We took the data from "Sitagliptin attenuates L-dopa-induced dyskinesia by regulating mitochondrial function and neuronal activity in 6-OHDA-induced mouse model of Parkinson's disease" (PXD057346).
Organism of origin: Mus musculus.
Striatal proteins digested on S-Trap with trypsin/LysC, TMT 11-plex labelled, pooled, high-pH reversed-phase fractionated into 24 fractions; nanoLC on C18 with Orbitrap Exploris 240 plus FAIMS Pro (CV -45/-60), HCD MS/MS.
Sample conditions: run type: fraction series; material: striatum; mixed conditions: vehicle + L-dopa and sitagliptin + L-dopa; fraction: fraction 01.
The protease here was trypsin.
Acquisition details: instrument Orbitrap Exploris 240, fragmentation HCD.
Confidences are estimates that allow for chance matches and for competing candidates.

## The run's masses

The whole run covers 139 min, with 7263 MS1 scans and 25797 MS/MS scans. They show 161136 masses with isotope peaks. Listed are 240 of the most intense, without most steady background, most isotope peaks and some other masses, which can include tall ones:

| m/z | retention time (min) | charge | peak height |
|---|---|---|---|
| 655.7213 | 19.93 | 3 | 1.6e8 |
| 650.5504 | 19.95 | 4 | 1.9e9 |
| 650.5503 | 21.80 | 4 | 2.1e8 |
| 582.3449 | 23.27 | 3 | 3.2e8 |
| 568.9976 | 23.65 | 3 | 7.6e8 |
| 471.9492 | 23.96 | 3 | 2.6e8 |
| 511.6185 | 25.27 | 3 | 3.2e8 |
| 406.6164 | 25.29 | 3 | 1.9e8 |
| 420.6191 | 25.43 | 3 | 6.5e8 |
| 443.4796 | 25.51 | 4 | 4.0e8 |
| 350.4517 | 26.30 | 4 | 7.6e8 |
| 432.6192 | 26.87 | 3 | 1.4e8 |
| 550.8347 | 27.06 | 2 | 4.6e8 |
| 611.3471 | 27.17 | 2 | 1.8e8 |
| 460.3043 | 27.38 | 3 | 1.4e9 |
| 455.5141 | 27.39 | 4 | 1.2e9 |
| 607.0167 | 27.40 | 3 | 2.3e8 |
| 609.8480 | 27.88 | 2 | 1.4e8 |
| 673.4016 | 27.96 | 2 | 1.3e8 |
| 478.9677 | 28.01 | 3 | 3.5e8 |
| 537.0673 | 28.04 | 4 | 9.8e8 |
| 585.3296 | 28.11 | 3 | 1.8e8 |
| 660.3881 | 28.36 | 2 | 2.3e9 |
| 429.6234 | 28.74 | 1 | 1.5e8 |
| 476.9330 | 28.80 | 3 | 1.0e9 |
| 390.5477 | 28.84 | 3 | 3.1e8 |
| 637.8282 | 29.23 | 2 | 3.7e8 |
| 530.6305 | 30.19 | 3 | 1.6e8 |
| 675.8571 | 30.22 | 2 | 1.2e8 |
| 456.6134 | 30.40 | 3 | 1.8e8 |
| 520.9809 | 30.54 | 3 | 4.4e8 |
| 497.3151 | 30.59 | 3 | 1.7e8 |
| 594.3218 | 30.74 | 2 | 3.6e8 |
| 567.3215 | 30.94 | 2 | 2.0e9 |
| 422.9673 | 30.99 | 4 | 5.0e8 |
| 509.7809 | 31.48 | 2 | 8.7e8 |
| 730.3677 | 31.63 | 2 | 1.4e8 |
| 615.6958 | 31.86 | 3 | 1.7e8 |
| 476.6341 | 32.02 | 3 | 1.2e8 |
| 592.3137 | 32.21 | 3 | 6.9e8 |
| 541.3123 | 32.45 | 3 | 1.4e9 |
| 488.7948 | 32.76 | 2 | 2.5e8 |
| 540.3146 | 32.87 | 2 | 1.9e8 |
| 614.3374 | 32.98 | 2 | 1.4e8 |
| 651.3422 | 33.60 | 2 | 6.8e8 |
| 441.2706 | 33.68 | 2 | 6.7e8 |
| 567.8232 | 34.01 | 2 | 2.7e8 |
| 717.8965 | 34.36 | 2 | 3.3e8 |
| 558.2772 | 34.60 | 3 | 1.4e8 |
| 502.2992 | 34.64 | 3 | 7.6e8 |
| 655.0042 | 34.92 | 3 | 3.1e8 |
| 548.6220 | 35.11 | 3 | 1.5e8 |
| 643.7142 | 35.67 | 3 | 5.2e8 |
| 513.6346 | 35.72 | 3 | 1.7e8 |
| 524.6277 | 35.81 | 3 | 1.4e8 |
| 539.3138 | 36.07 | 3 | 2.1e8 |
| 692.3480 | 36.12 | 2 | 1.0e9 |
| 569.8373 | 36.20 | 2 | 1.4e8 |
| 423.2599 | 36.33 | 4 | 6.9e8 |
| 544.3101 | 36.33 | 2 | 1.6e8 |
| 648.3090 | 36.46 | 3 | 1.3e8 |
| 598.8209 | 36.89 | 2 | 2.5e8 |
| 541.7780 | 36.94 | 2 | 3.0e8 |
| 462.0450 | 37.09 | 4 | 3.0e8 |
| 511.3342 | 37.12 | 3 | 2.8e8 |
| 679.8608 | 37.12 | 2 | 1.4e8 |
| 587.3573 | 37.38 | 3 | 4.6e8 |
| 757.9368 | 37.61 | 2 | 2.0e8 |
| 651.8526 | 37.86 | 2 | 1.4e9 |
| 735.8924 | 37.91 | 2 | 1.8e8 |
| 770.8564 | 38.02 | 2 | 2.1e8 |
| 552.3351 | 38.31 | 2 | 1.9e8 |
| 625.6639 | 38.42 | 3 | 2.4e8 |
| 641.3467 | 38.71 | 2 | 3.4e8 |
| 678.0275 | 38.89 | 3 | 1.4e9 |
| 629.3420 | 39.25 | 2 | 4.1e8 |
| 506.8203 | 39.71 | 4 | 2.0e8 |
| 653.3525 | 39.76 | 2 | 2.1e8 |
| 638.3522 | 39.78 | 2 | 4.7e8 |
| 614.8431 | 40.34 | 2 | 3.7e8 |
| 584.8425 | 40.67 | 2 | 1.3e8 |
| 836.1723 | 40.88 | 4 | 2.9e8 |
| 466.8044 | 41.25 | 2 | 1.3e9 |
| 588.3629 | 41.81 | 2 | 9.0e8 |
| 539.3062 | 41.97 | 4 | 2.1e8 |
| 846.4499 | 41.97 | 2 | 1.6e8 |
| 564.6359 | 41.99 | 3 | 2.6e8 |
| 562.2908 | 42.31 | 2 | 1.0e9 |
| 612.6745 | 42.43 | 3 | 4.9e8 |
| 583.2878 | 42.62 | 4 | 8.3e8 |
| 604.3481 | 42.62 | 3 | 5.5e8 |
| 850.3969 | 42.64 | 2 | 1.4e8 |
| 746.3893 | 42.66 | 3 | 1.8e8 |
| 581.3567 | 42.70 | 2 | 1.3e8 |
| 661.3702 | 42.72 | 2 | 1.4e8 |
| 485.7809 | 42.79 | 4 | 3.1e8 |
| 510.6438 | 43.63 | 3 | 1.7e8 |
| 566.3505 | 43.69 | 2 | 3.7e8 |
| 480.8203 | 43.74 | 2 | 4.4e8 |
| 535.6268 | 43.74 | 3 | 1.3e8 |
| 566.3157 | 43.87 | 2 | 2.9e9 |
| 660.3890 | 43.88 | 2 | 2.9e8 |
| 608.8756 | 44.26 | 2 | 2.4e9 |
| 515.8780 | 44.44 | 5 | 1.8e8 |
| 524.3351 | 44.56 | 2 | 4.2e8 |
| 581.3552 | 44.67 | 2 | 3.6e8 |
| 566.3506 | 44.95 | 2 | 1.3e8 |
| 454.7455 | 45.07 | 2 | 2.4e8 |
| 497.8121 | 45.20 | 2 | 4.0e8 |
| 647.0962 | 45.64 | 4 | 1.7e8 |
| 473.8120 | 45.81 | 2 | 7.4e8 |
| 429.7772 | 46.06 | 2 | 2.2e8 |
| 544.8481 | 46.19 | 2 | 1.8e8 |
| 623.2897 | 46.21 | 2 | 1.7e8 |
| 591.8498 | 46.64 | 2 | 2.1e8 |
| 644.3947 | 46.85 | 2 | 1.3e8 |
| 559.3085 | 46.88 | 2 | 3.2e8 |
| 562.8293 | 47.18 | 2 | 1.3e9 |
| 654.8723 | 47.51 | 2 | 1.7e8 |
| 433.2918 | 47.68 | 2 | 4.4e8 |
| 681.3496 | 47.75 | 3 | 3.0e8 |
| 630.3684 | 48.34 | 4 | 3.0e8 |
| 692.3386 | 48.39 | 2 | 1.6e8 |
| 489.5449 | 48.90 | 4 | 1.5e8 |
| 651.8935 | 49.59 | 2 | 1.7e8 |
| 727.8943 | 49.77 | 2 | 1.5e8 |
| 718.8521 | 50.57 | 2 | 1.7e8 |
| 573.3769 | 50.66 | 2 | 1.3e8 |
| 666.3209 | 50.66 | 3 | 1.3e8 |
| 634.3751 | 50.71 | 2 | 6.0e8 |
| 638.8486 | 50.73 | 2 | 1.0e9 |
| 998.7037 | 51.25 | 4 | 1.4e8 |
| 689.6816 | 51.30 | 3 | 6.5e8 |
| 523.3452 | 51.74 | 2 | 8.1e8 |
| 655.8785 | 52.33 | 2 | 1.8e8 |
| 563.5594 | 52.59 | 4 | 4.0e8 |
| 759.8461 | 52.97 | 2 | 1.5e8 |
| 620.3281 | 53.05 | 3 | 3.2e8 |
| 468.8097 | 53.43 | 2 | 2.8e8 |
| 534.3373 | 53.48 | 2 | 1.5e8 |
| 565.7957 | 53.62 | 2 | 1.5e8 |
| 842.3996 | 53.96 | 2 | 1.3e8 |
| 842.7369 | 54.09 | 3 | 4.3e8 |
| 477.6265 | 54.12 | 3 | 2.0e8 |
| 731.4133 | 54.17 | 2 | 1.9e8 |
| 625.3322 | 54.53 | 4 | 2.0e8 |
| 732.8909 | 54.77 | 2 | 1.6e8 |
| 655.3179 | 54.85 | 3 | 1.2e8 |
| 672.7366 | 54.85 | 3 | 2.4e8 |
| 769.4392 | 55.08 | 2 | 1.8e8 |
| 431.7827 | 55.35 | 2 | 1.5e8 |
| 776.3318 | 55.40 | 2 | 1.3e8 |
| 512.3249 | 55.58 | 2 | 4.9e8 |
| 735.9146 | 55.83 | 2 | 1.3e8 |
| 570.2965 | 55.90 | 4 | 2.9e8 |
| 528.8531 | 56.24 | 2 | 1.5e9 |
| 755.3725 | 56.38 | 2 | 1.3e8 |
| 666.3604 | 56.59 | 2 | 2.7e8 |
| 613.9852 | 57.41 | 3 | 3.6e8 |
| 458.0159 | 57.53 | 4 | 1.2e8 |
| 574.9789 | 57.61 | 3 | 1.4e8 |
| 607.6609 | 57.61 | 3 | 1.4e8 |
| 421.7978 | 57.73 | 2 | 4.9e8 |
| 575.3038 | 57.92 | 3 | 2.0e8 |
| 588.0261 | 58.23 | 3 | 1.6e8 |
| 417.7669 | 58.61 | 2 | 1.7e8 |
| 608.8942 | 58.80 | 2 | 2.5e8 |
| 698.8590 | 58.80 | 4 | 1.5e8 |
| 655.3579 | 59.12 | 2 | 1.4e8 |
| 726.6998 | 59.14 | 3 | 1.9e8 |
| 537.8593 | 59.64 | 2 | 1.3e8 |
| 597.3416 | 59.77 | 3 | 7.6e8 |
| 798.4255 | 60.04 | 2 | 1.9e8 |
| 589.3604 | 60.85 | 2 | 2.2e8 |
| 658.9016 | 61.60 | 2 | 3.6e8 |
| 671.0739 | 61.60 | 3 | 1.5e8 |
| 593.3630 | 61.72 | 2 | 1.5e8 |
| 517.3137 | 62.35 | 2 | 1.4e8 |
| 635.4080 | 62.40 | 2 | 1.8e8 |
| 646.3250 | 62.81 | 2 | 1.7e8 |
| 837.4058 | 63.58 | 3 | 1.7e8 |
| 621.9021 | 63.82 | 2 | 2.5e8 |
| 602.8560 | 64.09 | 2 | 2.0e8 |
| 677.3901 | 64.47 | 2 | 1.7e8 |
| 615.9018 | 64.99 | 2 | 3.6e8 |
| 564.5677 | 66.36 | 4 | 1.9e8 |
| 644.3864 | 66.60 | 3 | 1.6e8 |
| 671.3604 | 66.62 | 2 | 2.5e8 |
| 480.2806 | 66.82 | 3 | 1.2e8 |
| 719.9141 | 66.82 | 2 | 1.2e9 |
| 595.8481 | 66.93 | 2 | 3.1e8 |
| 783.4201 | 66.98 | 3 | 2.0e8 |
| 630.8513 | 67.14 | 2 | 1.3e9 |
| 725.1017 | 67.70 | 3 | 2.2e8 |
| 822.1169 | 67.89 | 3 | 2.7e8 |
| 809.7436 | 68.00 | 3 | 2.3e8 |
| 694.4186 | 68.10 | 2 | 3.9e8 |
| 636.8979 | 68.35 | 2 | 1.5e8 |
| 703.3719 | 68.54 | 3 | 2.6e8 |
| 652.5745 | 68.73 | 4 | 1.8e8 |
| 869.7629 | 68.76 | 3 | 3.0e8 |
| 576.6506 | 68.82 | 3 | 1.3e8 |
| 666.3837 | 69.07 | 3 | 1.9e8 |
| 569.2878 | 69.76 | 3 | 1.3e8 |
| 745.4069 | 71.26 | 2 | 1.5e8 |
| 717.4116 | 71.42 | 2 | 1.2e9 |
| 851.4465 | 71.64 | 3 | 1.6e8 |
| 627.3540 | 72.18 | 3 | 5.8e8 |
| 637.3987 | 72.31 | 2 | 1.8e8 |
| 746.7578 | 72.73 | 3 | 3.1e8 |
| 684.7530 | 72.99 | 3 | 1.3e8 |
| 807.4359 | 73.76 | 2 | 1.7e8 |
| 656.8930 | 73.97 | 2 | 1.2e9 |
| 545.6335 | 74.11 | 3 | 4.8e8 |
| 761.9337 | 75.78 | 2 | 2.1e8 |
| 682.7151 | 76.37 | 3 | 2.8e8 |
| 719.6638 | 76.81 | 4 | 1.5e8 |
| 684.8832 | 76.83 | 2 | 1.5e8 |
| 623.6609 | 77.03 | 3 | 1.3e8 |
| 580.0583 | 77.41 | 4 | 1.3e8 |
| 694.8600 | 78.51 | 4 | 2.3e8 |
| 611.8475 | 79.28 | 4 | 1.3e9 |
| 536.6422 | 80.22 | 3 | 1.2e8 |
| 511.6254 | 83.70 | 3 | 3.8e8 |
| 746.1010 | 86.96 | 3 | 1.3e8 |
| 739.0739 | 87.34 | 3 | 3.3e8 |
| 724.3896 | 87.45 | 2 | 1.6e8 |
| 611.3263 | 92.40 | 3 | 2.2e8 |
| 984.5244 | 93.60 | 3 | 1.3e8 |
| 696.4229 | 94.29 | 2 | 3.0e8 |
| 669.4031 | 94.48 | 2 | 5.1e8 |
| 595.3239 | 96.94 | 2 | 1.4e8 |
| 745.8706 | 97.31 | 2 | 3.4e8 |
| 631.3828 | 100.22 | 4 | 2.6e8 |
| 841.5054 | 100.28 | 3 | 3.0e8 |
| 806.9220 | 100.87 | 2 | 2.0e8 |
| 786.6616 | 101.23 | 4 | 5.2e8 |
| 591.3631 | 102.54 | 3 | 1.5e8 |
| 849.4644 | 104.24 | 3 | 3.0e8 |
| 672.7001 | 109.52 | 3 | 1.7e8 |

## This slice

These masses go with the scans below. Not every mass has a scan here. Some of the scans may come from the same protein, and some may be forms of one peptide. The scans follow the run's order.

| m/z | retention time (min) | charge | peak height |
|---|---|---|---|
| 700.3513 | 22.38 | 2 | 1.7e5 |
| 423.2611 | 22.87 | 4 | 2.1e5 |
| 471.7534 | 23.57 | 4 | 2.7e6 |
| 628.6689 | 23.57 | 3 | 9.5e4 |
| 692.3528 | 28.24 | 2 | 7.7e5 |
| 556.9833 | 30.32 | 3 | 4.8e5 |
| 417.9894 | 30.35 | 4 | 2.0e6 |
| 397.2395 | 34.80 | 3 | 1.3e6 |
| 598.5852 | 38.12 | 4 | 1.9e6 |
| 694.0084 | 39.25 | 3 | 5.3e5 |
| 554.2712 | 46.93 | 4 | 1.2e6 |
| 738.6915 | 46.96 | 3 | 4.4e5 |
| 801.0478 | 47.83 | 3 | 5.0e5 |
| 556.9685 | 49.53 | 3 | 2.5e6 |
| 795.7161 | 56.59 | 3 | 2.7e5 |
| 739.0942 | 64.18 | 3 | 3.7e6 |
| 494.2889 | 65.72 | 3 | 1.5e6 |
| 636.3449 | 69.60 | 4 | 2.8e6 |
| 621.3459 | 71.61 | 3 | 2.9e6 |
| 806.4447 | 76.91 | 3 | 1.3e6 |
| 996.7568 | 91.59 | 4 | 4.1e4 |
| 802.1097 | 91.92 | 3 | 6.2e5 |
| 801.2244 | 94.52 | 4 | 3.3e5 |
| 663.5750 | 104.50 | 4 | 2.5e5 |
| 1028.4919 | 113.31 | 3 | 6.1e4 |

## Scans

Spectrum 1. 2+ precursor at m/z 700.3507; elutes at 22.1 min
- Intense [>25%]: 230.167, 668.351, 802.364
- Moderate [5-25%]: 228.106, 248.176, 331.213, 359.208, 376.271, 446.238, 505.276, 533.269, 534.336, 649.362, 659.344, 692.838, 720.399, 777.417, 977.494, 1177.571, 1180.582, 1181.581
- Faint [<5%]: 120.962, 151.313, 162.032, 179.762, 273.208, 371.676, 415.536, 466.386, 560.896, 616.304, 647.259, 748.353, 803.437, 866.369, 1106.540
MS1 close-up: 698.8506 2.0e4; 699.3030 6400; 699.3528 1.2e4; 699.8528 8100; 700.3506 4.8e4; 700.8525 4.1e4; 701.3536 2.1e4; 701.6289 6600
Matched peaks: 376.27: y1 +K[TMT6plex] | 534.34: y3 +AS | 649.36: y4 +D | 720.40: y5 +A | 359.21: b1 +[TMT6plex]-E | 446.24: b2 +S | 533.27: b3 +S | 866.37: b6 +M[Oxidation]AD | 803.44: y6-CH4SO | 977.49: y8-CH4SO | 616.30: b4-CH4SO | 802.36: b6-CH4SO | 331.21: a1 | 505.28: a3 | 668.35: p-CH4SO++ | 230.17: intact tag
Peptide: [TMT6plex]-ESSM[Oxidation]ADASK[TMT6plex] (99%)

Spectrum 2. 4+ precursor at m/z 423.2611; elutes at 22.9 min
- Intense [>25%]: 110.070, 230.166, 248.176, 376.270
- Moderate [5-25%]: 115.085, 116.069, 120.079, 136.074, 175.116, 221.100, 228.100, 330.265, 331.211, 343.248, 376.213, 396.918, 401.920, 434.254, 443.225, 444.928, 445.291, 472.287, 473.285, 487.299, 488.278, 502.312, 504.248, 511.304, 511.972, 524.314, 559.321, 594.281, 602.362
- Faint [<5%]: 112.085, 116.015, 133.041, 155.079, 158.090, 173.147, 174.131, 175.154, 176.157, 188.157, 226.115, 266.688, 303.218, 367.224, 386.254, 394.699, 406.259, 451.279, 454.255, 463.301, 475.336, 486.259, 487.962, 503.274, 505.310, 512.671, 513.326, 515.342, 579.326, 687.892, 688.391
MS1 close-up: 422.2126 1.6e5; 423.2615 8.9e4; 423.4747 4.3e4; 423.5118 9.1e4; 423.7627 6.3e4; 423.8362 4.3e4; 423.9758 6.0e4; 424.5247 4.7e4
Matched peaks: no assignments
Peptide: no reliable match

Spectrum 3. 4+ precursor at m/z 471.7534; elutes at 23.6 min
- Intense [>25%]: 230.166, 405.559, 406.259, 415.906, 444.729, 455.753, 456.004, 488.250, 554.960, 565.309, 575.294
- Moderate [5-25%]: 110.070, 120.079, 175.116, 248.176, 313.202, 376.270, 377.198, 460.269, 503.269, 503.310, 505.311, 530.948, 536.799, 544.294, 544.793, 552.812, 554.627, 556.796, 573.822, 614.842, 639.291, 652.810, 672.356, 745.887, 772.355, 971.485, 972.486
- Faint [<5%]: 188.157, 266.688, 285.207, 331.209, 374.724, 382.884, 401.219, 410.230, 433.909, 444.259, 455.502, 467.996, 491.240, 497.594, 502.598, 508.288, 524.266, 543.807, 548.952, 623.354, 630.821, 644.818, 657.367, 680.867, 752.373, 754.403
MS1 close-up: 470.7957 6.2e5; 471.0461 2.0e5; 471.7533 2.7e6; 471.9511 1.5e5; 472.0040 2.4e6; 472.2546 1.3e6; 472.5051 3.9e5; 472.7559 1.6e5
Matched peaks: 376.27: y1 +K[TMT6plex] | 266.69: y2++ +R | 331.21: y3++ +E | 374.72: y4++ +S | 573.82: y8++ | 382.88: y8+++ | 623.35: y9++ +V | 415.91: y9+++ | 680.87: y10++ +D | 754.40: y11++ +F | 503.27: y11+++ | 377.20: b1 +[TMT6plex]-M[Oxidation] | 524.27: b2 +F | 639.29: b3 +D | 444.26: y5-NH3++ | 508.29: y6-NH3++ | 536.80: y7-NH3++ | 565.31: y8-NH3++ | 614.84: y9-NH3++ | 672.36: y10-NH3++ | 745.89: y11-NH3++ | 460.27: b2-CH4SO | 575.29: b3-CH4SO | 455.75: p-CH4SO++++ | 120.08: imm F | 230.17: intact tag | 456.00: p-CH4SO++++ isotope
Peptide: [TMT6plex]-M[Oxidation]FDVGGQRSERK[TMT6plex] (99%)

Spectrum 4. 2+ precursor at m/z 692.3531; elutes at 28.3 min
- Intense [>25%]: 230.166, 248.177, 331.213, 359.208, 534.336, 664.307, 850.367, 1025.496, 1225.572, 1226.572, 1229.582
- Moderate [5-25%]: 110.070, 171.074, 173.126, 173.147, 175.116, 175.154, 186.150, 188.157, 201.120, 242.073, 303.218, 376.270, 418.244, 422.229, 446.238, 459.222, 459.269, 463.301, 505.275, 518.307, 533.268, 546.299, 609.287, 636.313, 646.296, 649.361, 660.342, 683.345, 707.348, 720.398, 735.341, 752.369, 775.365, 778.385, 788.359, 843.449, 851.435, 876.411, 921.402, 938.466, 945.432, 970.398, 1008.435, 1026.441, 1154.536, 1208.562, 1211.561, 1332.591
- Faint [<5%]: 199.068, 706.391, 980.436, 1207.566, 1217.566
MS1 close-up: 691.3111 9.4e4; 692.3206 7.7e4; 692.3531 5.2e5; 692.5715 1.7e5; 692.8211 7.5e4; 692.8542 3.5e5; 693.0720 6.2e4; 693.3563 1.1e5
Compared with scan 1, the neutral mass is about 16.00 Da lighter. Shared peaks include scan 1's b1, b2, b3, y1, y3, y4 and y5. Shifted by that mass: scan 1's b6 to 850.37.
Matched peaks: 376.27: y1 +K[TMT6plex] | 463.30: y2 +S | 534.34: y3 +A | 649.36: y4 +D | 720.40: y5 +A | 851.44: y6 +M | 938.47: y7 +S | 1025.50: y8 +S | 359.21: b1 +[TMT6plex]-E | 446.24: b2 +S | 533.27: b3 +S | 664.31: b4 +M | 735.34: b5 +A | 850.37: b6 +D | 921.40: b7 +A | 1008.44: b8 +S | 646.30: b4-H2O | 331.21: a1 | 418.24: a2 | 505.28: a3 | 636.31: a4 | 707.35: a5 | 980.44: a8 | 683.35: p-H2O++ | 230.17: intact tag
Peptide: [TMT6plex]-ESSMADASK[TMT6plex] (99%)

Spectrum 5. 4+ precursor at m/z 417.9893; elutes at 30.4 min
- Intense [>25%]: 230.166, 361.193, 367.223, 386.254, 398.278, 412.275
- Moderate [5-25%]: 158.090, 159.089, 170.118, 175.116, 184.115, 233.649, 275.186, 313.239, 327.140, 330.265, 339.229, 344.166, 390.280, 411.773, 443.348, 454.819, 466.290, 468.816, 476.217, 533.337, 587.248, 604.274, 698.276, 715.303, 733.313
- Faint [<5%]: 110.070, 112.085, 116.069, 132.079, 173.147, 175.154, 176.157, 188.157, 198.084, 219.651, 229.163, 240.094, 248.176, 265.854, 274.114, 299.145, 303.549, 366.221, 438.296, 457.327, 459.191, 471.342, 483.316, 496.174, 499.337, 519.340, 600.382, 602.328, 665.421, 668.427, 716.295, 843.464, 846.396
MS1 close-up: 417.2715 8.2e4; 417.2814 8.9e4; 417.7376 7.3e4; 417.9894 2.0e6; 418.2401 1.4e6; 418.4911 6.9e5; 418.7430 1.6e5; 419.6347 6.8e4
Matched peaks: 175.12: y1 +R | 361.19: y2 +W | 476.22: y3 +D | 604.27: y4 +Q | 733.31: y5 +E | 846.40: y6 +I | 602.33: y7++ +K[TMT6plex] | 367.22: b1 +[TMT6plex]-H | 184.12: b1++ | 466.29: b2 +V | 233.65: b2++ | 412.28: b3++ +K[TMT6plex] | 275.19: b3+++ | 468.82: b4++ +I | 533.34: b5++ +E | 158.09: y1-NH3 | 344.17: y2-NH3 | 459.19: y3-NH3 | 587.25: y4-NH3 | 715.30: y5-H2O | 716.30: y5-NH3 | 339.23: a1 | 438.30: a2 | 443.35: internal K[TMT6plex]I-CO | 457.33: internal VK[TMT6plex] | 471.34: internal K[TMT6plex]I | 600.38: internal K[TMT6plex]IE | 110.07: imm H | 112.09: imm R-NH3 | 159.09: imm W | 230.17: intact tag
Peptide: [TMT6plex]-HVK[TMT6plex]IEQDWR (99%)

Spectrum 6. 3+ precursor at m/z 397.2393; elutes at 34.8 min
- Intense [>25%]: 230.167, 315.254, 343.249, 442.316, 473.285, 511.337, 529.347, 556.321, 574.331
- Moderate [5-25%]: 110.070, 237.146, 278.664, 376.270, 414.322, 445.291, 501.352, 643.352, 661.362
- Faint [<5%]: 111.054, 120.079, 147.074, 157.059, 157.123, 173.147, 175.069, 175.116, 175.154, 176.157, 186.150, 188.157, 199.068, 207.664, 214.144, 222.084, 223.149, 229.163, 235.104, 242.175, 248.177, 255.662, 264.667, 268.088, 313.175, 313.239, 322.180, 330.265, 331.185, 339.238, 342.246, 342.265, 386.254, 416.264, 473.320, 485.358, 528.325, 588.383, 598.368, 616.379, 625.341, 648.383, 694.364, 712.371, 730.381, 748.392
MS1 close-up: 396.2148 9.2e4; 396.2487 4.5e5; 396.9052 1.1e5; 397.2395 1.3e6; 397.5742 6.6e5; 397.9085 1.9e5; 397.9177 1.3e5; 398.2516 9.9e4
Matched peaks: 376.27: y1 +K[TMT6plex] | 445.29: y2 +S[Dehydrated] | 223.15: y2++ | 574.33: y3 +E | 661.36: y4 +S | 331.19: y4++ | 748.39: y5 +S | 343.25: b1 +[TMT6plex]-L | 442.32: b2 +V | 529.35: b3 +S | 616.38: b4 +S | 214.14: y2-H2O++ | 556.32: y3-H2O | 278.66: y3-H2O++ | 643.35: y4-H2O | 322.18: y4-H2O++ | 730.38: y5-H2O | 511.34: b3-H2O | 598.37: b4-H2O | 315.25: a1 | 414.32: a2 | 501.35: a3 | 588.38: a4 | 147.07: internal SS-CO | 157.06: internal SS-H2O | 175.07: internal SS | 199.07: internal ES[Dehydrated] | 230.17: intact tag
Peptide: [TMT6plex]-LVSSES[Dehydrated]K[TMT6plex] (90%)

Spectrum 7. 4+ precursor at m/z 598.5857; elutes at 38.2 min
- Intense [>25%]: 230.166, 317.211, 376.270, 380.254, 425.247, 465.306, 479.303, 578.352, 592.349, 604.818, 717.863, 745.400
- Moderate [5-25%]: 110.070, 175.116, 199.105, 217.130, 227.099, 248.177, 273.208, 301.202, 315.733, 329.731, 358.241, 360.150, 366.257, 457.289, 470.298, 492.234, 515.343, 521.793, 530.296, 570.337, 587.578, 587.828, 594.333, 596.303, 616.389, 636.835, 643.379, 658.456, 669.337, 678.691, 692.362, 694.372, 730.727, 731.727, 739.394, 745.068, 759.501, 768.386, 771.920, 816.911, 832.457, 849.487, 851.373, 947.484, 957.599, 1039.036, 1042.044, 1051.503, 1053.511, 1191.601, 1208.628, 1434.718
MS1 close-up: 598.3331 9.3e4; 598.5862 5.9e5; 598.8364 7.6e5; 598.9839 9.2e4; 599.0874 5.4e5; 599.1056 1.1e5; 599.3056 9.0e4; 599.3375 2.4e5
Matched peaks: 376.27: y1 +K[TMT6plex] | 317.21: y3++ +TR | 849.49: y5 +SE | 425.25: y5++ | 1208.63: y8 +PFD | 604.82: y8++ | 669.34: y9++ +E | 1434.72: y10 +P | 717.86: y10++ | 768.39: y11++ +T | 816.91: y12++ +P | 301.20: b1 +[TMT6plex]-A | 658.46: b2 +K[TMT6plex] | 329.73: b2++ | 759.50: b3 +T | 380.25: b3++ | 957.60: b5 +PT | 479.30: b5++ | 592.35: b7++ +PE | 771.92: b10++ +PFD | 515.34: y2-NH3 | 616.39: y3-NH3 | 832.46: y5-NH3 | 947.48: y6-NH3 | 1191.60: y8-NH3 | 596.30: y8-NH3++ | 470.30: b5-H2O++ | 273.21: a1 | 199.11: internal TP | 227.10: internal PE | 360.15: internal PFD | 230.17: intact tag
Peptide: [TMT6plex]-AK[TMT6plex]TPTPEPFDSETRK[TMT6plex] (99%)

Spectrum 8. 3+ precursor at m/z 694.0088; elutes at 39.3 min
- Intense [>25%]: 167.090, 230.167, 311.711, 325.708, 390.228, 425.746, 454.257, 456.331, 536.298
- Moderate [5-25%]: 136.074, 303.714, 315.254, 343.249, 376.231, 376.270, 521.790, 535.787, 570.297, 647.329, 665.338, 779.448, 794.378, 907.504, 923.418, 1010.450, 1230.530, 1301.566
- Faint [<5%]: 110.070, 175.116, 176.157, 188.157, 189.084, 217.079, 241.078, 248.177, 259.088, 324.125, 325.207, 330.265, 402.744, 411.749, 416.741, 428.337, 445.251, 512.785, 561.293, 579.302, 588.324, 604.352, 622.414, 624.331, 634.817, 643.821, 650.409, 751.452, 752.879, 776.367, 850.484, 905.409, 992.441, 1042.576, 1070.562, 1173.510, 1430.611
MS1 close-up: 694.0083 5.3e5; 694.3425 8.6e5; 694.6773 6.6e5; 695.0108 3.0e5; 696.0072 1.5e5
Matched peaks: 376.27: y1 +K[TMT6plex] | 536.30: y2 +C[Carbamidomethyl] | 665.34: y3 +E | 794.38: y4 +E | 923.42: y5 +E | 1010.45: y6 +S | 1173.51: y7 +Y | 1230.53: y8 +G | 1301.57: y9 +A | 1430.61: y10 +E | 343.25: b1 +[TMT6plex]-I | 456.33: b2 +I | 650.41: b3 +H[Carbamidomethyl] | 325.71: b3++ | 779.45: b4 +E | 390.23: b4++ | 850.48: b5 +A | 425.75: b5++ | 907.50: b6 +G | 454.26: b6++ | 1070.56: b7 +Y | 535.79: b7++ | 579.30: b8++ +S | 643.82: b9++ +E | 647.33: y3-H2O | 776.37: y4-H2O | 905.41: y5-H2O | 992.44: y6-H2O | 416.74: b5-H2O++ | 445.25: b6-H2O++ | 570.30: b8-H2O++ | 634.82: b9-H2O++ | 315.25: a1 | 428.34: a2 | 622.41: a3 | 751.45: a4 | 1042.58: a7 | 189.08: internal SE-CO | 217.08: internal SE | 241.08: internal EE-H2O | 259.09: internal EE | 324.13: internal H[Carbamidomethyl]E | 110.07: imm H | 136.07: imm Y | 230.17: intact tag
Peptide: [TMT6plex]-IIH[Carbamidomethyl]EAGYSEEEC[Carbamidomethyl]K[TMT6plex] (90%)

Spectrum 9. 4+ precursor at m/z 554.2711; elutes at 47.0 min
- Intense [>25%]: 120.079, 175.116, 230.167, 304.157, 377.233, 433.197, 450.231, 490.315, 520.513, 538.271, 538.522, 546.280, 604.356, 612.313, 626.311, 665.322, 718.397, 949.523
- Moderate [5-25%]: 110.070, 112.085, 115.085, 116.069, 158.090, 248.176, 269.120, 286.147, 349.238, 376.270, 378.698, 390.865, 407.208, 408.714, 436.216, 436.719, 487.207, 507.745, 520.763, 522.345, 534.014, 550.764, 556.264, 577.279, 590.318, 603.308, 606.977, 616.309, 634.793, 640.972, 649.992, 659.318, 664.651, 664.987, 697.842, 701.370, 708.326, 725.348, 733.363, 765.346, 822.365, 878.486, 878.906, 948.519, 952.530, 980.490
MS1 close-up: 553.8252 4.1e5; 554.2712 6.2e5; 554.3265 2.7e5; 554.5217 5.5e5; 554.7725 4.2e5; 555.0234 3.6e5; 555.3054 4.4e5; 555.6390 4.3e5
Matched peaks: 175.12: y1 +R | 304.16: y2 +E | 433.20: y3 +E | 546.28: y4 +L | 408.71: y6++ +NR | 377.23: b1 +[TMT6plex]-F | 490.32: b2 +L | 604.36: b3 +N | 718.40: b4 +N | 980.49: b6 +FD | 626.31: b8++ +RD | 158.09: y1-NH3 | 286.15: y2-H2O | 701.37: b4-NH3 | 349.24: a1 | 538.27: p-CH4SO++++ | 112.09: imm R-NH3 | 120.08: imm F | 230.17: intact tag | 538.52: p-CH4SO++++ isotope
Peptide: [TMT6plex]-FLNNFDRDM[Oxidation]NRLEER (99%)

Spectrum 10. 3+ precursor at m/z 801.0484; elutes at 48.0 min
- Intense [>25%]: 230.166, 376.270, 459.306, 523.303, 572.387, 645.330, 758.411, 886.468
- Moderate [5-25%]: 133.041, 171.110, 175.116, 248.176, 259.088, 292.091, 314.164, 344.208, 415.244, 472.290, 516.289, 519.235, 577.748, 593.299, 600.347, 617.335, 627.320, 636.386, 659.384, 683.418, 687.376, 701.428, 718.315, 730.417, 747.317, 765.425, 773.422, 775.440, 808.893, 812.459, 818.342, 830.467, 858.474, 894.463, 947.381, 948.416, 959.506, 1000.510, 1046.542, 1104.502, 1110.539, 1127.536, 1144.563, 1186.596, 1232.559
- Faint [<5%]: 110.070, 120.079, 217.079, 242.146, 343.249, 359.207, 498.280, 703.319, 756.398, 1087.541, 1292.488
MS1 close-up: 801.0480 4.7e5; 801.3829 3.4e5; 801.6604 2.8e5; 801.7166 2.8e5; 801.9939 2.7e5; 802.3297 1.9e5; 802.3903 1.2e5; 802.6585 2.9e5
Matched peaks: 376.27: y1 +K[TMT6plex] | 523.30: y2 +M[Oxidation] | 636.39: y3 +L | 765.43: y4 +E | 894.46: y5 +E | 1110.54: y7 +SE | 344.21: b1 +[TMT6plex]-N | 415.24: b2 +A | 516.29: b3 +T | 645.33: b4 +E | 758.41: b5 +L | 886.47: b6 +Q | 1000.51: b7 +N | 1087.54: b8 +S | 1144.56: b9 +G | 459.31: y2-CH4SO | 572.39: y3-CH4SO | 701.43: y4-CH4SO | 830.47: y5-CH4SO | 959.51: y6-CH4SO | 1046.54: y7-CH4SO | 498.28: b3-H2O | 627.32: b4-H2O | 1127.54: b9-NH3 | 617.34: a4 | 730.42: a5 | 858.47: a6 | 217.08: internal SE | 242.15: internal LQ | 259.09: internal EE | 292.09: internal SGM[Oxidation] | 230.17: intact tag
Peptide: [TMT6plex]-NATELQNSGM[Oxidation]SEEELM[Oxidation]K[TMT6plex] (99%)
Another precursor seems to contribute: [TMT6plex]-EC[Carbamidomethyl]PSDEC[Carbamidomethyl]GAGVFM[Oxidation]GSHFDR/3 at m/z 801.66, with 175.12: y1 | 519.24: b2 | 703.32: b4 | 718.32: y6 | 818.34: b5 | 947.38: b6 | 1292.49: b10

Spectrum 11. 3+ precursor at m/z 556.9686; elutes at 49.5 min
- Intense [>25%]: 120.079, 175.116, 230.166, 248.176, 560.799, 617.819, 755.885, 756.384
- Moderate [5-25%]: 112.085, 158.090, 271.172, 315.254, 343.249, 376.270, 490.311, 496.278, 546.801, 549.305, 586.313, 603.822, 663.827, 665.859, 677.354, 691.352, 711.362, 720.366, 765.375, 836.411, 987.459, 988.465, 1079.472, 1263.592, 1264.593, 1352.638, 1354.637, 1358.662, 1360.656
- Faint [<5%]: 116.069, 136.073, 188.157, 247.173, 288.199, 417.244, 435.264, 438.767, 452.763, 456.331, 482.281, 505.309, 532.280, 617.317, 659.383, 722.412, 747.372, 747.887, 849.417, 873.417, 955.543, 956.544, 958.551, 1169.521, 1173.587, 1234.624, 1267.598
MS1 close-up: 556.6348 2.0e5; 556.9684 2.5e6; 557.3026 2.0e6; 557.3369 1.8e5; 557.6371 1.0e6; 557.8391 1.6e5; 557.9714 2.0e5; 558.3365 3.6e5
Matched peaks: 175.12: y1 +R | 288.20: y2 +L | 435.26: y3 +F | 549.31: y4 +N | 663.83: y10++ | 343.25: b1 +[TMT6plex]-L | 1234.62: b8 | 158.09: y1-NH3 | 271.17: y2-NH3 | 532.28: y4-NH3 | 315.25: a1 | 112.09: imm R-NH3 | 120.08: imm F | 136.07: imm Y | 230.17: intact tag
Peptide: [TMT6plex]-LQFYQNPNFLR (45%)

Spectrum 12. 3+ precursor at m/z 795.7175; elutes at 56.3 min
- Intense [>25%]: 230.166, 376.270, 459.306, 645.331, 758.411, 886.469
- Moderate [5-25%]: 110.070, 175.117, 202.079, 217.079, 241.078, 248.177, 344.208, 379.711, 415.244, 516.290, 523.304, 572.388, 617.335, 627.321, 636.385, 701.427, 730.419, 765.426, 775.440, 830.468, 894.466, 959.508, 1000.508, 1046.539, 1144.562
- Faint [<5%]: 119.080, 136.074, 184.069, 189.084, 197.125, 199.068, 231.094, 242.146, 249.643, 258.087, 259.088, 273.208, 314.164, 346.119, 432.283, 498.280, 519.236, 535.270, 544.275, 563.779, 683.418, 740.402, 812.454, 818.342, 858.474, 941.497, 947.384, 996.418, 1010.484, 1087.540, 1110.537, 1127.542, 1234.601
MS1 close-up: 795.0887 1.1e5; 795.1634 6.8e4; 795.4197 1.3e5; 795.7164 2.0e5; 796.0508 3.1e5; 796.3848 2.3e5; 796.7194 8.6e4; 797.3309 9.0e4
Compared with scan 10, this peptide measures about 15.99 Da lighter. Recurring here: scan 10's b8, b9, y1, y2, y3, y4, y5 and y7.
Matched peaks: 376.27: y1 +K[TMT6plex] | 523.30: y2 +M[Oxidation] | 636.39: y3 +L | 765.43: y4 +E | 894.47: y5 +E | 1110.54: y7 +SE | 344.21: b1 +[TMT6plex]-N | 415.24: b2 +A | 516.29: b3 +T | 645.33: b4 +E | 758.41: b5 +L | 886.47: b6 +Q | 1000.51: b7 +N | 1087.54: b8 +S | 1144.56: b9 +G | 459.31: y2-CH4SO | 572.39: y3-CH4SO | 701.43: y4-CH4SO | 830.47: y5-CH4SO | 959.51: y6-CH4SO | 1046.54: y7-CH4SO | 1234.60: y9-CH4SO | 498.28: b3-H2O | 627.32: b4-H2O | 740.40: b5-H2O | 1127.54: b9-NH3 | 617.34: a4 | 730.42: a5 | 858.47: a6 | 184.07: internal NS-H2O | 189.08: internal SE-CO | 199.07: internal SE-H2O | 202.08: internal NS | 217.08: internal SE | 231.09: internal TE | 241.08: internal EE-H2O | 242.15: internal LQ | 259.09: internal EE | 346.12: internal SEE | 230.17: intact tag
Peptide: [TMT6plex]-NATELQNSGMSEEELM[Oxidation]K[TMT6plex] (99%)

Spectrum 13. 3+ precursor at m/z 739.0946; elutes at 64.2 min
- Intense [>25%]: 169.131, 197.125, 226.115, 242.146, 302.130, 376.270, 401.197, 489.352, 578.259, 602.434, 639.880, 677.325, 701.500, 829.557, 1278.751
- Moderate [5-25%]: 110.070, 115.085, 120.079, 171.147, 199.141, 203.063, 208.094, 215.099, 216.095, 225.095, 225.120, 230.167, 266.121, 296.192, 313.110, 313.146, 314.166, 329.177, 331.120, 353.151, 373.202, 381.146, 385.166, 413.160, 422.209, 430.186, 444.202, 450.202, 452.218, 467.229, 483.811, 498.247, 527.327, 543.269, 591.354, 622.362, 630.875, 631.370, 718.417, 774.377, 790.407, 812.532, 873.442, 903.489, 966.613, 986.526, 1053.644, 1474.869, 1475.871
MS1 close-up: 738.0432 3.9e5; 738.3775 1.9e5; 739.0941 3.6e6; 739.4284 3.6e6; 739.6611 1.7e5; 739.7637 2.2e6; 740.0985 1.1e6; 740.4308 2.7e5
Matched peaks: 376.27: y1 +K[TMT6plex] | 489.35: y2 +I | 602.43: y3 +L | 701.50: y4 +V | 829.56: y5 +Q | 966.61: y6 +H | 483.81: y6++ | 1053.64: y7 +S | 527.33: y7++ | 591.35: y8++ +Q | 1278.75: y9 +P | 639.88: y9++ | 1474.87: y11 +PV | 242.15: b2 +LQ | 329.18: b3 +S | 444.20: b4 +D | 543.27: b5 +V | 812.53: y5-NH3 | 630.88: y9-H2O++ | 631.37: y9-NH3++ | 225.12: b2-NH3 | 169.13: internal VP-CO | 171.15: internal VV-CO | 197.13: internal VP | 199.14: internal VV | 203.06: internal SD | 215.10: internal DV | 216.10: internal QS | 225.10: internal SH | 226.12: internal PQ | 266.12: internal HQ | 296.19: internal VVP | 302.13: internal SDV | 313.11: internal QSD-H2O | 313.15: internal PQS | 314.17: internal DVV | 331.12: internal QSD | 353.15: internal QSH | 401.20: internal SDVV | 430.19: internal QSDV | 450.20: internal PQSH | 452.22: internal SHQV | 578.26: internal PQSHQ | 677.33: internal PQSHQV | 110.07: imm H | 230.17: intact tag | 1475.87: y11 isotope
Peptide: LQSDVVVPVPQSHQVLIK[TMT6plex] (99%)

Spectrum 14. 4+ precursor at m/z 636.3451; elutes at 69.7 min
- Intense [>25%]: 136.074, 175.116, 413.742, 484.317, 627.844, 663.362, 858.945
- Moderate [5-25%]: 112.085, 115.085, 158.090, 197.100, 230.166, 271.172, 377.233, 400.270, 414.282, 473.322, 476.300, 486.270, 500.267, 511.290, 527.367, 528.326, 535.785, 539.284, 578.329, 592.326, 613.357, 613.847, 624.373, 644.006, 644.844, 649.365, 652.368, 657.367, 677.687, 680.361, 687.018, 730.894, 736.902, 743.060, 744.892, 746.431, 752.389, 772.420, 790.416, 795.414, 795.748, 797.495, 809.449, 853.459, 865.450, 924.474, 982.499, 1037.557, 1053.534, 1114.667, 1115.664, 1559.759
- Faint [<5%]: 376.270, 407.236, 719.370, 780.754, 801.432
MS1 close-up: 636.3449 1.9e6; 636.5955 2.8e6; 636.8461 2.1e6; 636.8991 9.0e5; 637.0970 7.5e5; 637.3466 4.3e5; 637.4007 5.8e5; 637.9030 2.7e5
Matched peaks: 175.12: y1 +R | 484.32: y4 +PVL | 613.36: y5 +E | 413.74: y7++ +GR | 644.84: y11++ | 680.36: y12++ +A | 736.90: y13++ +L | 772.42: y14++ +A | 865.45: y16++ +GE | 400.27: b2 +[TMT6plex]-GL | 528.33: b3 +Q | 657.37: b4 +E | 407.24: b5++ +R | 500.27: b7++ +GE | 535.79: b8++ +A | 592.33: b9++ +L | 627.84: b10++ +A | 663.36: b11++ +A | 744.89: b12++ +Y | 801.43: b13++ +L | 858.95: b14++ +D | 644.01: b16+++ +GR | 687.02: b17+++ +E | 719.37: b18+++ +P | 752.39: b19+++ +V | 158.09: y1-NH3 | 271.17: y2-NH3 | 809.45: y7-NH3 | 924.47: y8-NH3 | 1037.56: y9-NH3 | 853.46: b6-NH3 | 982.50: b7-NH3 | 1053.53: b8-NH3 | 112.09: imm R-NH3 | 136.07: imm Y | 230.17: intact tag
Peptide: [TMT6plex]-GLQERGEALAAYLDGREPVLR (99%)

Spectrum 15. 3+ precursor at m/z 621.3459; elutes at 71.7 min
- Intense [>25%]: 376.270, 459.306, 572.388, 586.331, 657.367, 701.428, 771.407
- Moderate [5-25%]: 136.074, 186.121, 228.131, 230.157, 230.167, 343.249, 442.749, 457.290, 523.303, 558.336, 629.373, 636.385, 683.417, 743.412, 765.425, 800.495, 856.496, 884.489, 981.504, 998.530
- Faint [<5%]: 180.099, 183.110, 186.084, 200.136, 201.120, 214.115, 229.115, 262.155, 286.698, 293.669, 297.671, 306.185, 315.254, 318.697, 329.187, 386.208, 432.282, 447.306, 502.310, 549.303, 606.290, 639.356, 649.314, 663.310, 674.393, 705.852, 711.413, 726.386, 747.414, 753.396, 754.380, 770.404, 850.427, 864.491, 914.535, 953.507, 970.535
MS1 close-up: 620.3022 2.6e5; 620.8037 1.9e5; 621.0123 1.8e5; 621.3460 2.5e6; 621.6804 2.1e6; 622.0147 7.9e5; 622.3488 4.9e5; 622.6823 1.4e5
Matched peaks: 376.27: y1 +K[TMT6plex] | 523.30: y2 +M[Oxidation] | 262.16: y2++ | 636.39: y3 +L | 318.70: y3++ | 765.43: y4 +E | 864.49: y5 +V | 343.25: b1 +[TMT6plex]-L | 457.29: b2 +N | 586.33: b3 +E | 657.37: b4 +A | 771.41: b5 +N | 884.49: b6 +L | 998.53: b7 +N | 459.31: y2-CH4SO | 230.16: y2-CH4SO++ | 572.39: y3-CH4SO | 286.70: y3-CH4SO++ | 701.43: y4-CH4SO | 747.41: y4-H2O | 800.50: y5-CH4SO | 914.54: y6-CH4SO | 639.36: b4-H2O | 753.40: b5-H2O | 754.38: b5-NH3 | 981.50: b7-NH3 | 315.25: a1 | 558.34: a3 | 629.37: a4 | 743.41: a5 | 856.50: a6 | 970.54: a7 | 186.08: internal AN | 186.12: internal NV-CO | 200.14: internal NL-CO | 201.12: internal VE-CO | 214.12: internal NV | 228.13: internal NL | 229.12: internal VE | 230.17: intact tag
Peptide: [TMT6plex]-LNEANLNVELM[Oxidation]K[TMT6plex] (99%)

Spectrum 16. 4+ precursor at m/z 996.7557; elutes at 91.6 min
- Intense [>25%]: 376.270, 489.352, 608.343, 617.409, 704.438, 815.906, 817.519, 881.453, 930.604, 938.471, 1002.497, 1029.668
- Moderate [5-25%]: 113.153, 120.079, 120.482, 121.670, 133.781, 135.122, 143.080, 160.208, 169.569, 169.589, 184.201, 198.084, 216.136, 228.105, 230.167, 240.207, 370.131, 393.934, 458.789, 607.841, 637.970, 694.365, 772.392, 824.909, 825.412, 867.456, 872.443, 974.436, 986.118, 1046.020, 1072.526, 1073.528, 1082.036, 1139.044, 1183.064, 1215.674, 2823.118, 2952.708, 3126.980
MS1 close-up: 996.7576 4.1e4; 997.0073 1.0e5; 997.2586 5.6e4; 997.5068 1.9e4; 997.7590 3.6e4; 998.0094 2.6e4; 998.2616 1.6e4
Matched peaks: 376.27: y1 +K[TMT6plex] | 489.35: y2 +L | 617.41: y3 +Q | 704.44: y4 +S | 817.52: y5 +I | 930.60: y6 +L | 1029.67: y7 +V | 458.79: b4++ | 1215.67: b7 +PSN[Deamidated] | 608.34: b7++ | 694.37: b9++ +GD | 824.91: b12++ +SSS | 881.45: b13++ +I | 938.47: b14++ +N | 1002.50: b15++ +Q | 1046.02: b16++ +S | 1139.04: b18++ +AD | 772.39: b11-H2O++ | 815.91: b12-H2O++ | 872.44: b13-H2O++ | 1072.53: b17-H2O++ | 120.08: imm F | 230.17: intact tag | 825.41: b12++ isotope
Peptide: [TMT6plex]-LESK[TMT6plex]PSN[Deamidated]GDSSSINQSADSGGTDNFVLISQLK[TMT6plex] (85%)

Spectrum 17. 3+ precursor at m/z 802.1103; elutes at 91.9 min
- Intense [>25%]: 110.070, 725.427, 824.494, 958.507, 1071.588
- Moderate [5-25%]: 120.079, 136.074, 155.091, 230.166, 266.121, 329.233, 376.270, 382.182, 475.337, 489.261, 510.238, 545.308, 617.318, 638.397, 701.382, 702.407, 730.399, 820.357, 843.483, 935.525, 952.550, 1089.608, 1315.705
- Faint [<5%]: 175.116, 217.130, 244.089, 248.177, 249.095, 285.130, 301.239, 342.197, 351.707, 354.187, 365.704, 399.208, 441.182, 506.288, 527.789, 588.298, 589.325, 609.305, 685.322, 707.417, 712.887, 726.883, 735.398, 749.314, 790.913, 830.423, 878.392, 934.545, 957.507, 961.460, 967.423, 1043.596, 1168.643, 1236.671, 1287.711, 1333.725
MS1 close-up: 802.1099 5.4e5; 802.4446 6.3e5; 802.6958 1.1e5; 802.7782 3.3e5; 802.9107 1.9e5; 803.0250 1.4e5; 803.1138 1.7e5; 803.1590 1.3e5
Matched peaks: 376.27: y1 +K[TMT6plex] | 475.34: y2 +V | 638.40: y3 +Y | 725.43: y4 +S | 824.49: y5 +V | 952.55: y6 +Q | 1089.61: y7 +H | 545.31: y7++ | 1236.67: y8 +F | 1333.73: y9 +P | 329.23: b1 +[TMT6plex]-V | 489.26: b2 +C[Carbamidomethyl] | 617.32: b3 +Q | 730.40: b4 +I | 843.48: b5 +L | 958.51: b6 +D | 1071.59: b7 +I | 1168.64: b8 +P | 1315.71: b9 +F | 726.88: b10++ +H | 790.91: b11++ +Q | 707.42: y4-H2O | 934.55: y6-H2O | 935.53: y6-NH3 | 301.24: a1 | 589.33: a3 | 702.41: a4 | 1043.60: a7 | 1287.71: a9 | 266.12: internal HQ | 285.13: internal FH | 342.20: internal ILD | 382.18: internal PFH | 510.24: internal PFHQ | 609.31: internal PFHQV | 110.07: imm H | 120.08: imm F | 136.07: imm Y | 230.17: intact tag
Peptide: [TMT6plex]-VC[Carbamidomethyl]QILDIPFHQVSYVK[TMT6plex] (99%)

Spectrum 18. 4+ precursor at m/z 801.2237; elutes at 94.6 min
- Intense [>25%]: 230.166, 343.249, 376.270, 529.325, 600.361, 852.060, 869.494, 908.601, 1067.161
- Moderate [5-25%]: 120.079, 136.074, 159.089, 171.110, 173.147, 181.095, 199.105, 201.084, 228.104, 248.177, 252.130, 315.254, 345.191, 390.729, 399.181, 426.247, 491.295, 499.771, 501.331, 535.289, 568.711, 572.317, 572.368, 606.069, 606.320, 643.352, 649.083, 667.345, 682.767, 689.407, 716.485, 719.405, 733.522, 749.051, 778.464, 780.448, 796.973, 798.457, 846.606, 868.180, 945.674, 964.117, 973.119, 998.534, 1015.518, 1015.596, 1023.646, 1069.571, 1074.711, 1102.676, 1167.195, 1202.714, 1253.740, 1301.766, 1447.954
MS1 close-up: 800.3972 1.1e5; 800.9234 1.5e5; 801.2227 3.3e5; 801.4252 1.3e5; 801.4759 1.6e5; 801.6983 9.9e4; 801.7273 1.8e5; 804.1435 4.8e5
Matched peaks: 376.27: y1 +K[TMT6plex] | 733.52: y2 +K[TMT6plex] | 846.61: y3 +I | 945.67: y4 +V | 1074.71: y5 +E | 716.49: y6++ +K[TMT6plex] | 852.06: y9++ +TGL | 908.60: y10++ +L | 606.07: y10+++ | 973.12: y11++ +E | 649.08: y11+++ | 1023.65: y12++ +T | 682.77: y12+++ | 1067.16: y13++ +S | 1102.68: y14++ +A | 1167.20: y15++ +E | 778.46: y15+++ | 1202.71: y16++ +A | 1301.77: y18++ +PT | 868.18: y18+++ | 343.25: b1 +[TMT6plex]-I | 529.33: b2 +W | 600.36: b3 +A | 798.46: b5 +PT | 869.49: b6 +A | 998.53: b7 +E | 1069.57: b8 +A | 964.12: y11-H2O++ | 780.45: b5-H2O | 315.25: a1 | 501.33: a2 | 572.37: a3 | 796.97: p-NH3++++ | 171.11: internal GL | 181.10: internal PT-H2O | 199.11: internal PT | 201.08: internal AE | 399.18: internal PTAE | 159.09: imm W | 230.17: intact tag
Peptide: [TMT6plex]-IWAPTAEASTELTGLK[TMT6plex]EVIK[TMT6plex]K[TMT6plex] (99%)

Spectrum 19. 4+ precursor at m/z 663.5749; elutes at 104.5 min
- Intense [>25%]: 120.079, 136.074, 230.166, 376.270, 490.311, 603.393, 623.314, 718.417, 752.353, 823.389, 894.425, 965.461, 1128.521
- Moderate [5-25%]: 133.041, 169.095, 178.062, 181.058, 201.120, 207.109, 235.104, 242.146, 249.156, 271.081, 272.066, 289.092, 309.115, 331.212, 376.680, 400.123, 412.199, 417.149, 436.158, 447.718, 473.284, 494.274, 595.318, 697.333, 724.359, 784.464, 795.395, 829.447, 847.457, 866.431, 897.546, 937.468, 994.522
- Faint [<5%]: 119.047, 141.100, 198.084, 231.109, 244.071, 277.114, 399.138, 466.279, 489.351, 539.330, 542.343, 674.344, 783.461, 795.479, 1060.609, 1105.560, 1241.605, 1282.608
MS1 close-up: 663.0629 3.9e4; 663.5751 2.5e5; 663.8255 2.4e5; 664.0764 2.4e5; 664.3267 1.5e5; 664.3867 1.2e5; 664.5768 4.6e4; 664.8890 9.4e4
Matched peaks: 376.27: y1 +K[TMT6plex] | 490.31: y2 +N | 603.39: y3 +L | 718.42: y4 +D | 847.46: y5 +E | 994.52: y6 +F | 1282.61: y8 +C[Carbamidomethyl]Q | 331.21: b1 +[TMT6plex]-T | 494.27: b2 +Y | 623.31: b3 +E | 752.35: b4 +E | 823.39: b5 +A | 894.43: b6 +A | 965.46: b7 +A | 1128.52: b8 +Y | 1241.61: b9 +I | 473.28: y2-NH3 | 829.45: y5-H2O | 1105.56: y7-NH3 | 466.28: a2 | 595.32: a3 | 724.36: a4 | 795.40: a5 | 866.43: a6 | 937.47: a7 | 207.11: internal AY-CO | 235.10: internal AY | 242.15: internal IQ | 277.11: internal FE | 289.09: internal QC[Carbamidomethyl] | 417.15: internal QC[Carbamidomethyl]Q | 436.16: internal C[Carbamidomethyl]QF | 120.08: imm F | 133.04: imm C(cam) | 136.07: imm Y | 230.17: intact tag
Peptide: [TMT6plex]-TYEEAAAYIQC[Carbamidomethyl]QFEDLNK[TMT6plex] (99%)

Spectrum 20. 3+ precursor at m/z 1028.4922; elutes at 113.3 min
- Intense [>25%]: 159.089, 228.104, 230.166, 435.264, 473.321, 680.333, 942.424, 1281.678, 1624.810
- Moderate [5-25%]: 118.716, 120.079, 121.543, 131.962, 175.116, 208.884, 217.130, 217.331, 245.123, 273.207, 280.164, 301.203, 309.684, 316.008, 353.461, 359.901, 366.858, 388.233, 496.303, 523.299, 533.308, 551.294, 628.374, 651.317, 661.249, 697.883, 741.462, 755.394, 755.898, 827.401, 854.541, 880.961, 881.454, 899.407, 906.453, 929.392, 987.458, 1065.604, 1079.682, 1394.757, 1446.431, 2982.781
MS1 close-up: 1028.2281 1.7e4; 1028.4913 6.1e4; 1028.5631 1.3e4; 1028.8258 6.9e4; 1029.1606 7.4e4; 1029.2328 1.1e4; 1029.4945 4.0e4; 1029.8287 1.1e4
Matched peaks: 175.12: y1 +R | 435.26: y3 +FI | 1065.60: y7 | 533.31: y7++ | 1281.68: y9 +SE | 1394.76: y10 +I | 697.88: y10++ | 755.39: y11++ +D | 1624.81: y12 +D | 301.20: b1 +[TMT6plex]-A | 388.23: b2 +S | 551.29: b3 +Y | 680.33: b4 +E | 827.40: b5 +F | 942.42: b6 +D | 273.21: a1 | 523.30: a3 | 217.13: internal PF-CO | 245.12: internal PF | 661.25: internal PFWDD | 120.08: imm F | 159.09: imm W | 230.17: intact tag | 755.90: y11++ isotope
Peptide: [TMT6plex]-ASYEFDSPFWDDISESAK[TMT6plex]DFIR (99%)

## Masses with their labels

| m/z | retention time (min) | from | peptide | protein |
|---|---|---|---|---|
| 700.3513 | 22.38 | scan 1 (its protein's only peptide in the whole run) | [TMT6plex]-ESSM[Oxidation]ADASK[TMT6plex] | Sin3a (rests on one peptide) |
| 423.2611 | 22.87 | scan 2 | unknown | - |
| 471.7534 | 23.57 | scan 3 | [TMT6plex]-M[Oxidation]FDVGGQRSERK[TMT6plex] | Gnai1 (or a close relative) |
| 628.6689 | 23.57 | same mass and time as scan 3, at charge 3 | [TMT6plex]-M[Oxidation]FDVGGQRSERK[TMT6plex] | Gnai1 (or a close relative) |
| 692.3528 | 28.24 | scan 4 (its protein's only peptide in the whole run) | [TMT6plex]-ESSMADASK[TMT6plex] | Sin3a (rests on one peptide) |
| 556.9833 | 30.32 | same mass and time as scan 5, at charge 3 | [TMT6plex]-HVK[TMT6plex]IEQDWR | Wfs1 |
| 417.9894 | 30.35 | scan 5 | [TMT6plex]-HVK[TMT6plex]IEQDWR | Wfs1 |
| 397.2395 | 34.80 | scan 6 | [TMT6plex]-LVSSES[Dehydrated]K[TMT6plex] | Wfs1 |
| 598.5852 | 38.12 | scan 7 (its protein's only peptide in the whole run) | [TMT6plex]-AK[TMT6plex]TPTPEPFDSETRK[TMT6plex] | Nrbp2 (rests on one peptide) |
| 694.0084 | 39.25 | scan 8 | [TMT6plex]-IIH[Carbamidomethyl]EAGYSEEEC[Carbamidomethyl]K[TMT6plex] | Gnai1 |
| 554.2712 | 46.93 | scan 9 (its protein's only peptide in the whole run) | [TMT6plex]-FLNNFDRDM[Oxidation]NRLEER | Gbe1 (rests on one peptide) |
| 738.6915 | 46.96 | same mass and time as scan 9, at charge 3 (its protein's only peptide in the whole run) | [TMT6plex]-FLNNFDRDM[Oxidation]NRLEER | Gbe1 (rests on one peptide) |
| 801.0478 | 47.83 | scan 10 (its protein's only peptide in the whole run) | [TMT6plex]-NATELQNSGM[Oxidation]SEEELM[Oxidation]K[TMT6plex] | Pex19 (rests on one peptide) |
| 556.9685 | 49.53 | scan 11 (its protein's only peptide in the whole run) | [TMT6plex]-LQFYQNPNFLR (only a guess) | Hsfy2, if the peptide is right (rests on one peptide) |
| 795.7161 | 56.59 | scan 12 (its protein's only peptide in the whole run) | [TMT6plex]-NATELQNSGMSEEELM[Oxidation]K[TMT6plex] | Pex19 (rests on one peptide) |
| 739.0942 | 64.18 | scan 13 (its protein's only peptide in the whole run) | LQSDVVVPVPQSHQVLIK[TMT6plex] | Cryz (rests on one peptide) |
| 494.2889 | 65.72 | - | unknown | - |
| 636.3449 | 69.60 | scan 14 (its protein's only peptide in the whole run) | [TMT6plex]-GLQERGEALAAYLDGREPVLR | Rasip1 (rests on one peptide) |
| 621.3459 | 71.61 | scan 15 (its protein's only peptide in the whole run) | [TMT6plex]-LNEANLNVELM[Oxidation]K[TMT6plex] | Scyl1 (rests on one peptide) |
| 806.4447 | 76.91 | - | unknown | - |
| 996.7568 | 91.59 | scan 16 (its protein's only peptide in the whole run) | [TMT6plex]-LESK[TMT6plex]PSN[Deamidated]GDSSSINQSADSGGTDNFVLISQLK[TMT6plex] | Fam76b (rests on one peptide) |
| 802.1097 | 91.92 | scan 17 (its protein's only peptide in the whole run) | [TMT6plex]-VC[Carbamidomethyl]QILDIPFHQVSYVK[TMT6plex] | Trmu (rests on one peptide) |
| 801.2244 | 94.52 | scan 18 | [TMT6plex]-IWAPTAEASTELTGLK[TMT6plex]EVIK[TMT6plex]K[TMT6plex] | Dcaf8 |
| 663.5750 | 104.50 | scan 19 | [TMT6plex]-TYEEAAAYIQC[Carbamidomethyl]QFEDLNK[TMT6plex] | Gnai1 |
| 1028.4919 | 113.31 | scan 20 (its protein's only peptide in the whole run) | [TMT6plex]-ASYEFDSPFWDDISESAK[TMT6plex]DFIR | Pnck (rests on one peptide) |

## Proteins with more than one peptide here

- Scans 3, 8 and 19: 3 peptides of Guanine nucleotide-binding protein G(i) subunit alpha-1 (Gnai1, B2RSH2). These scans cover residues 55-67, 198-209 and 295-312 of its 354 residues. 1 of the peptides could also come from a close relative.
- Scans 5 and 6: 2 peptides of Wolframin (Wfs1, P56695). These scans cover residues 234-240 and 860-868 of its 890 residues.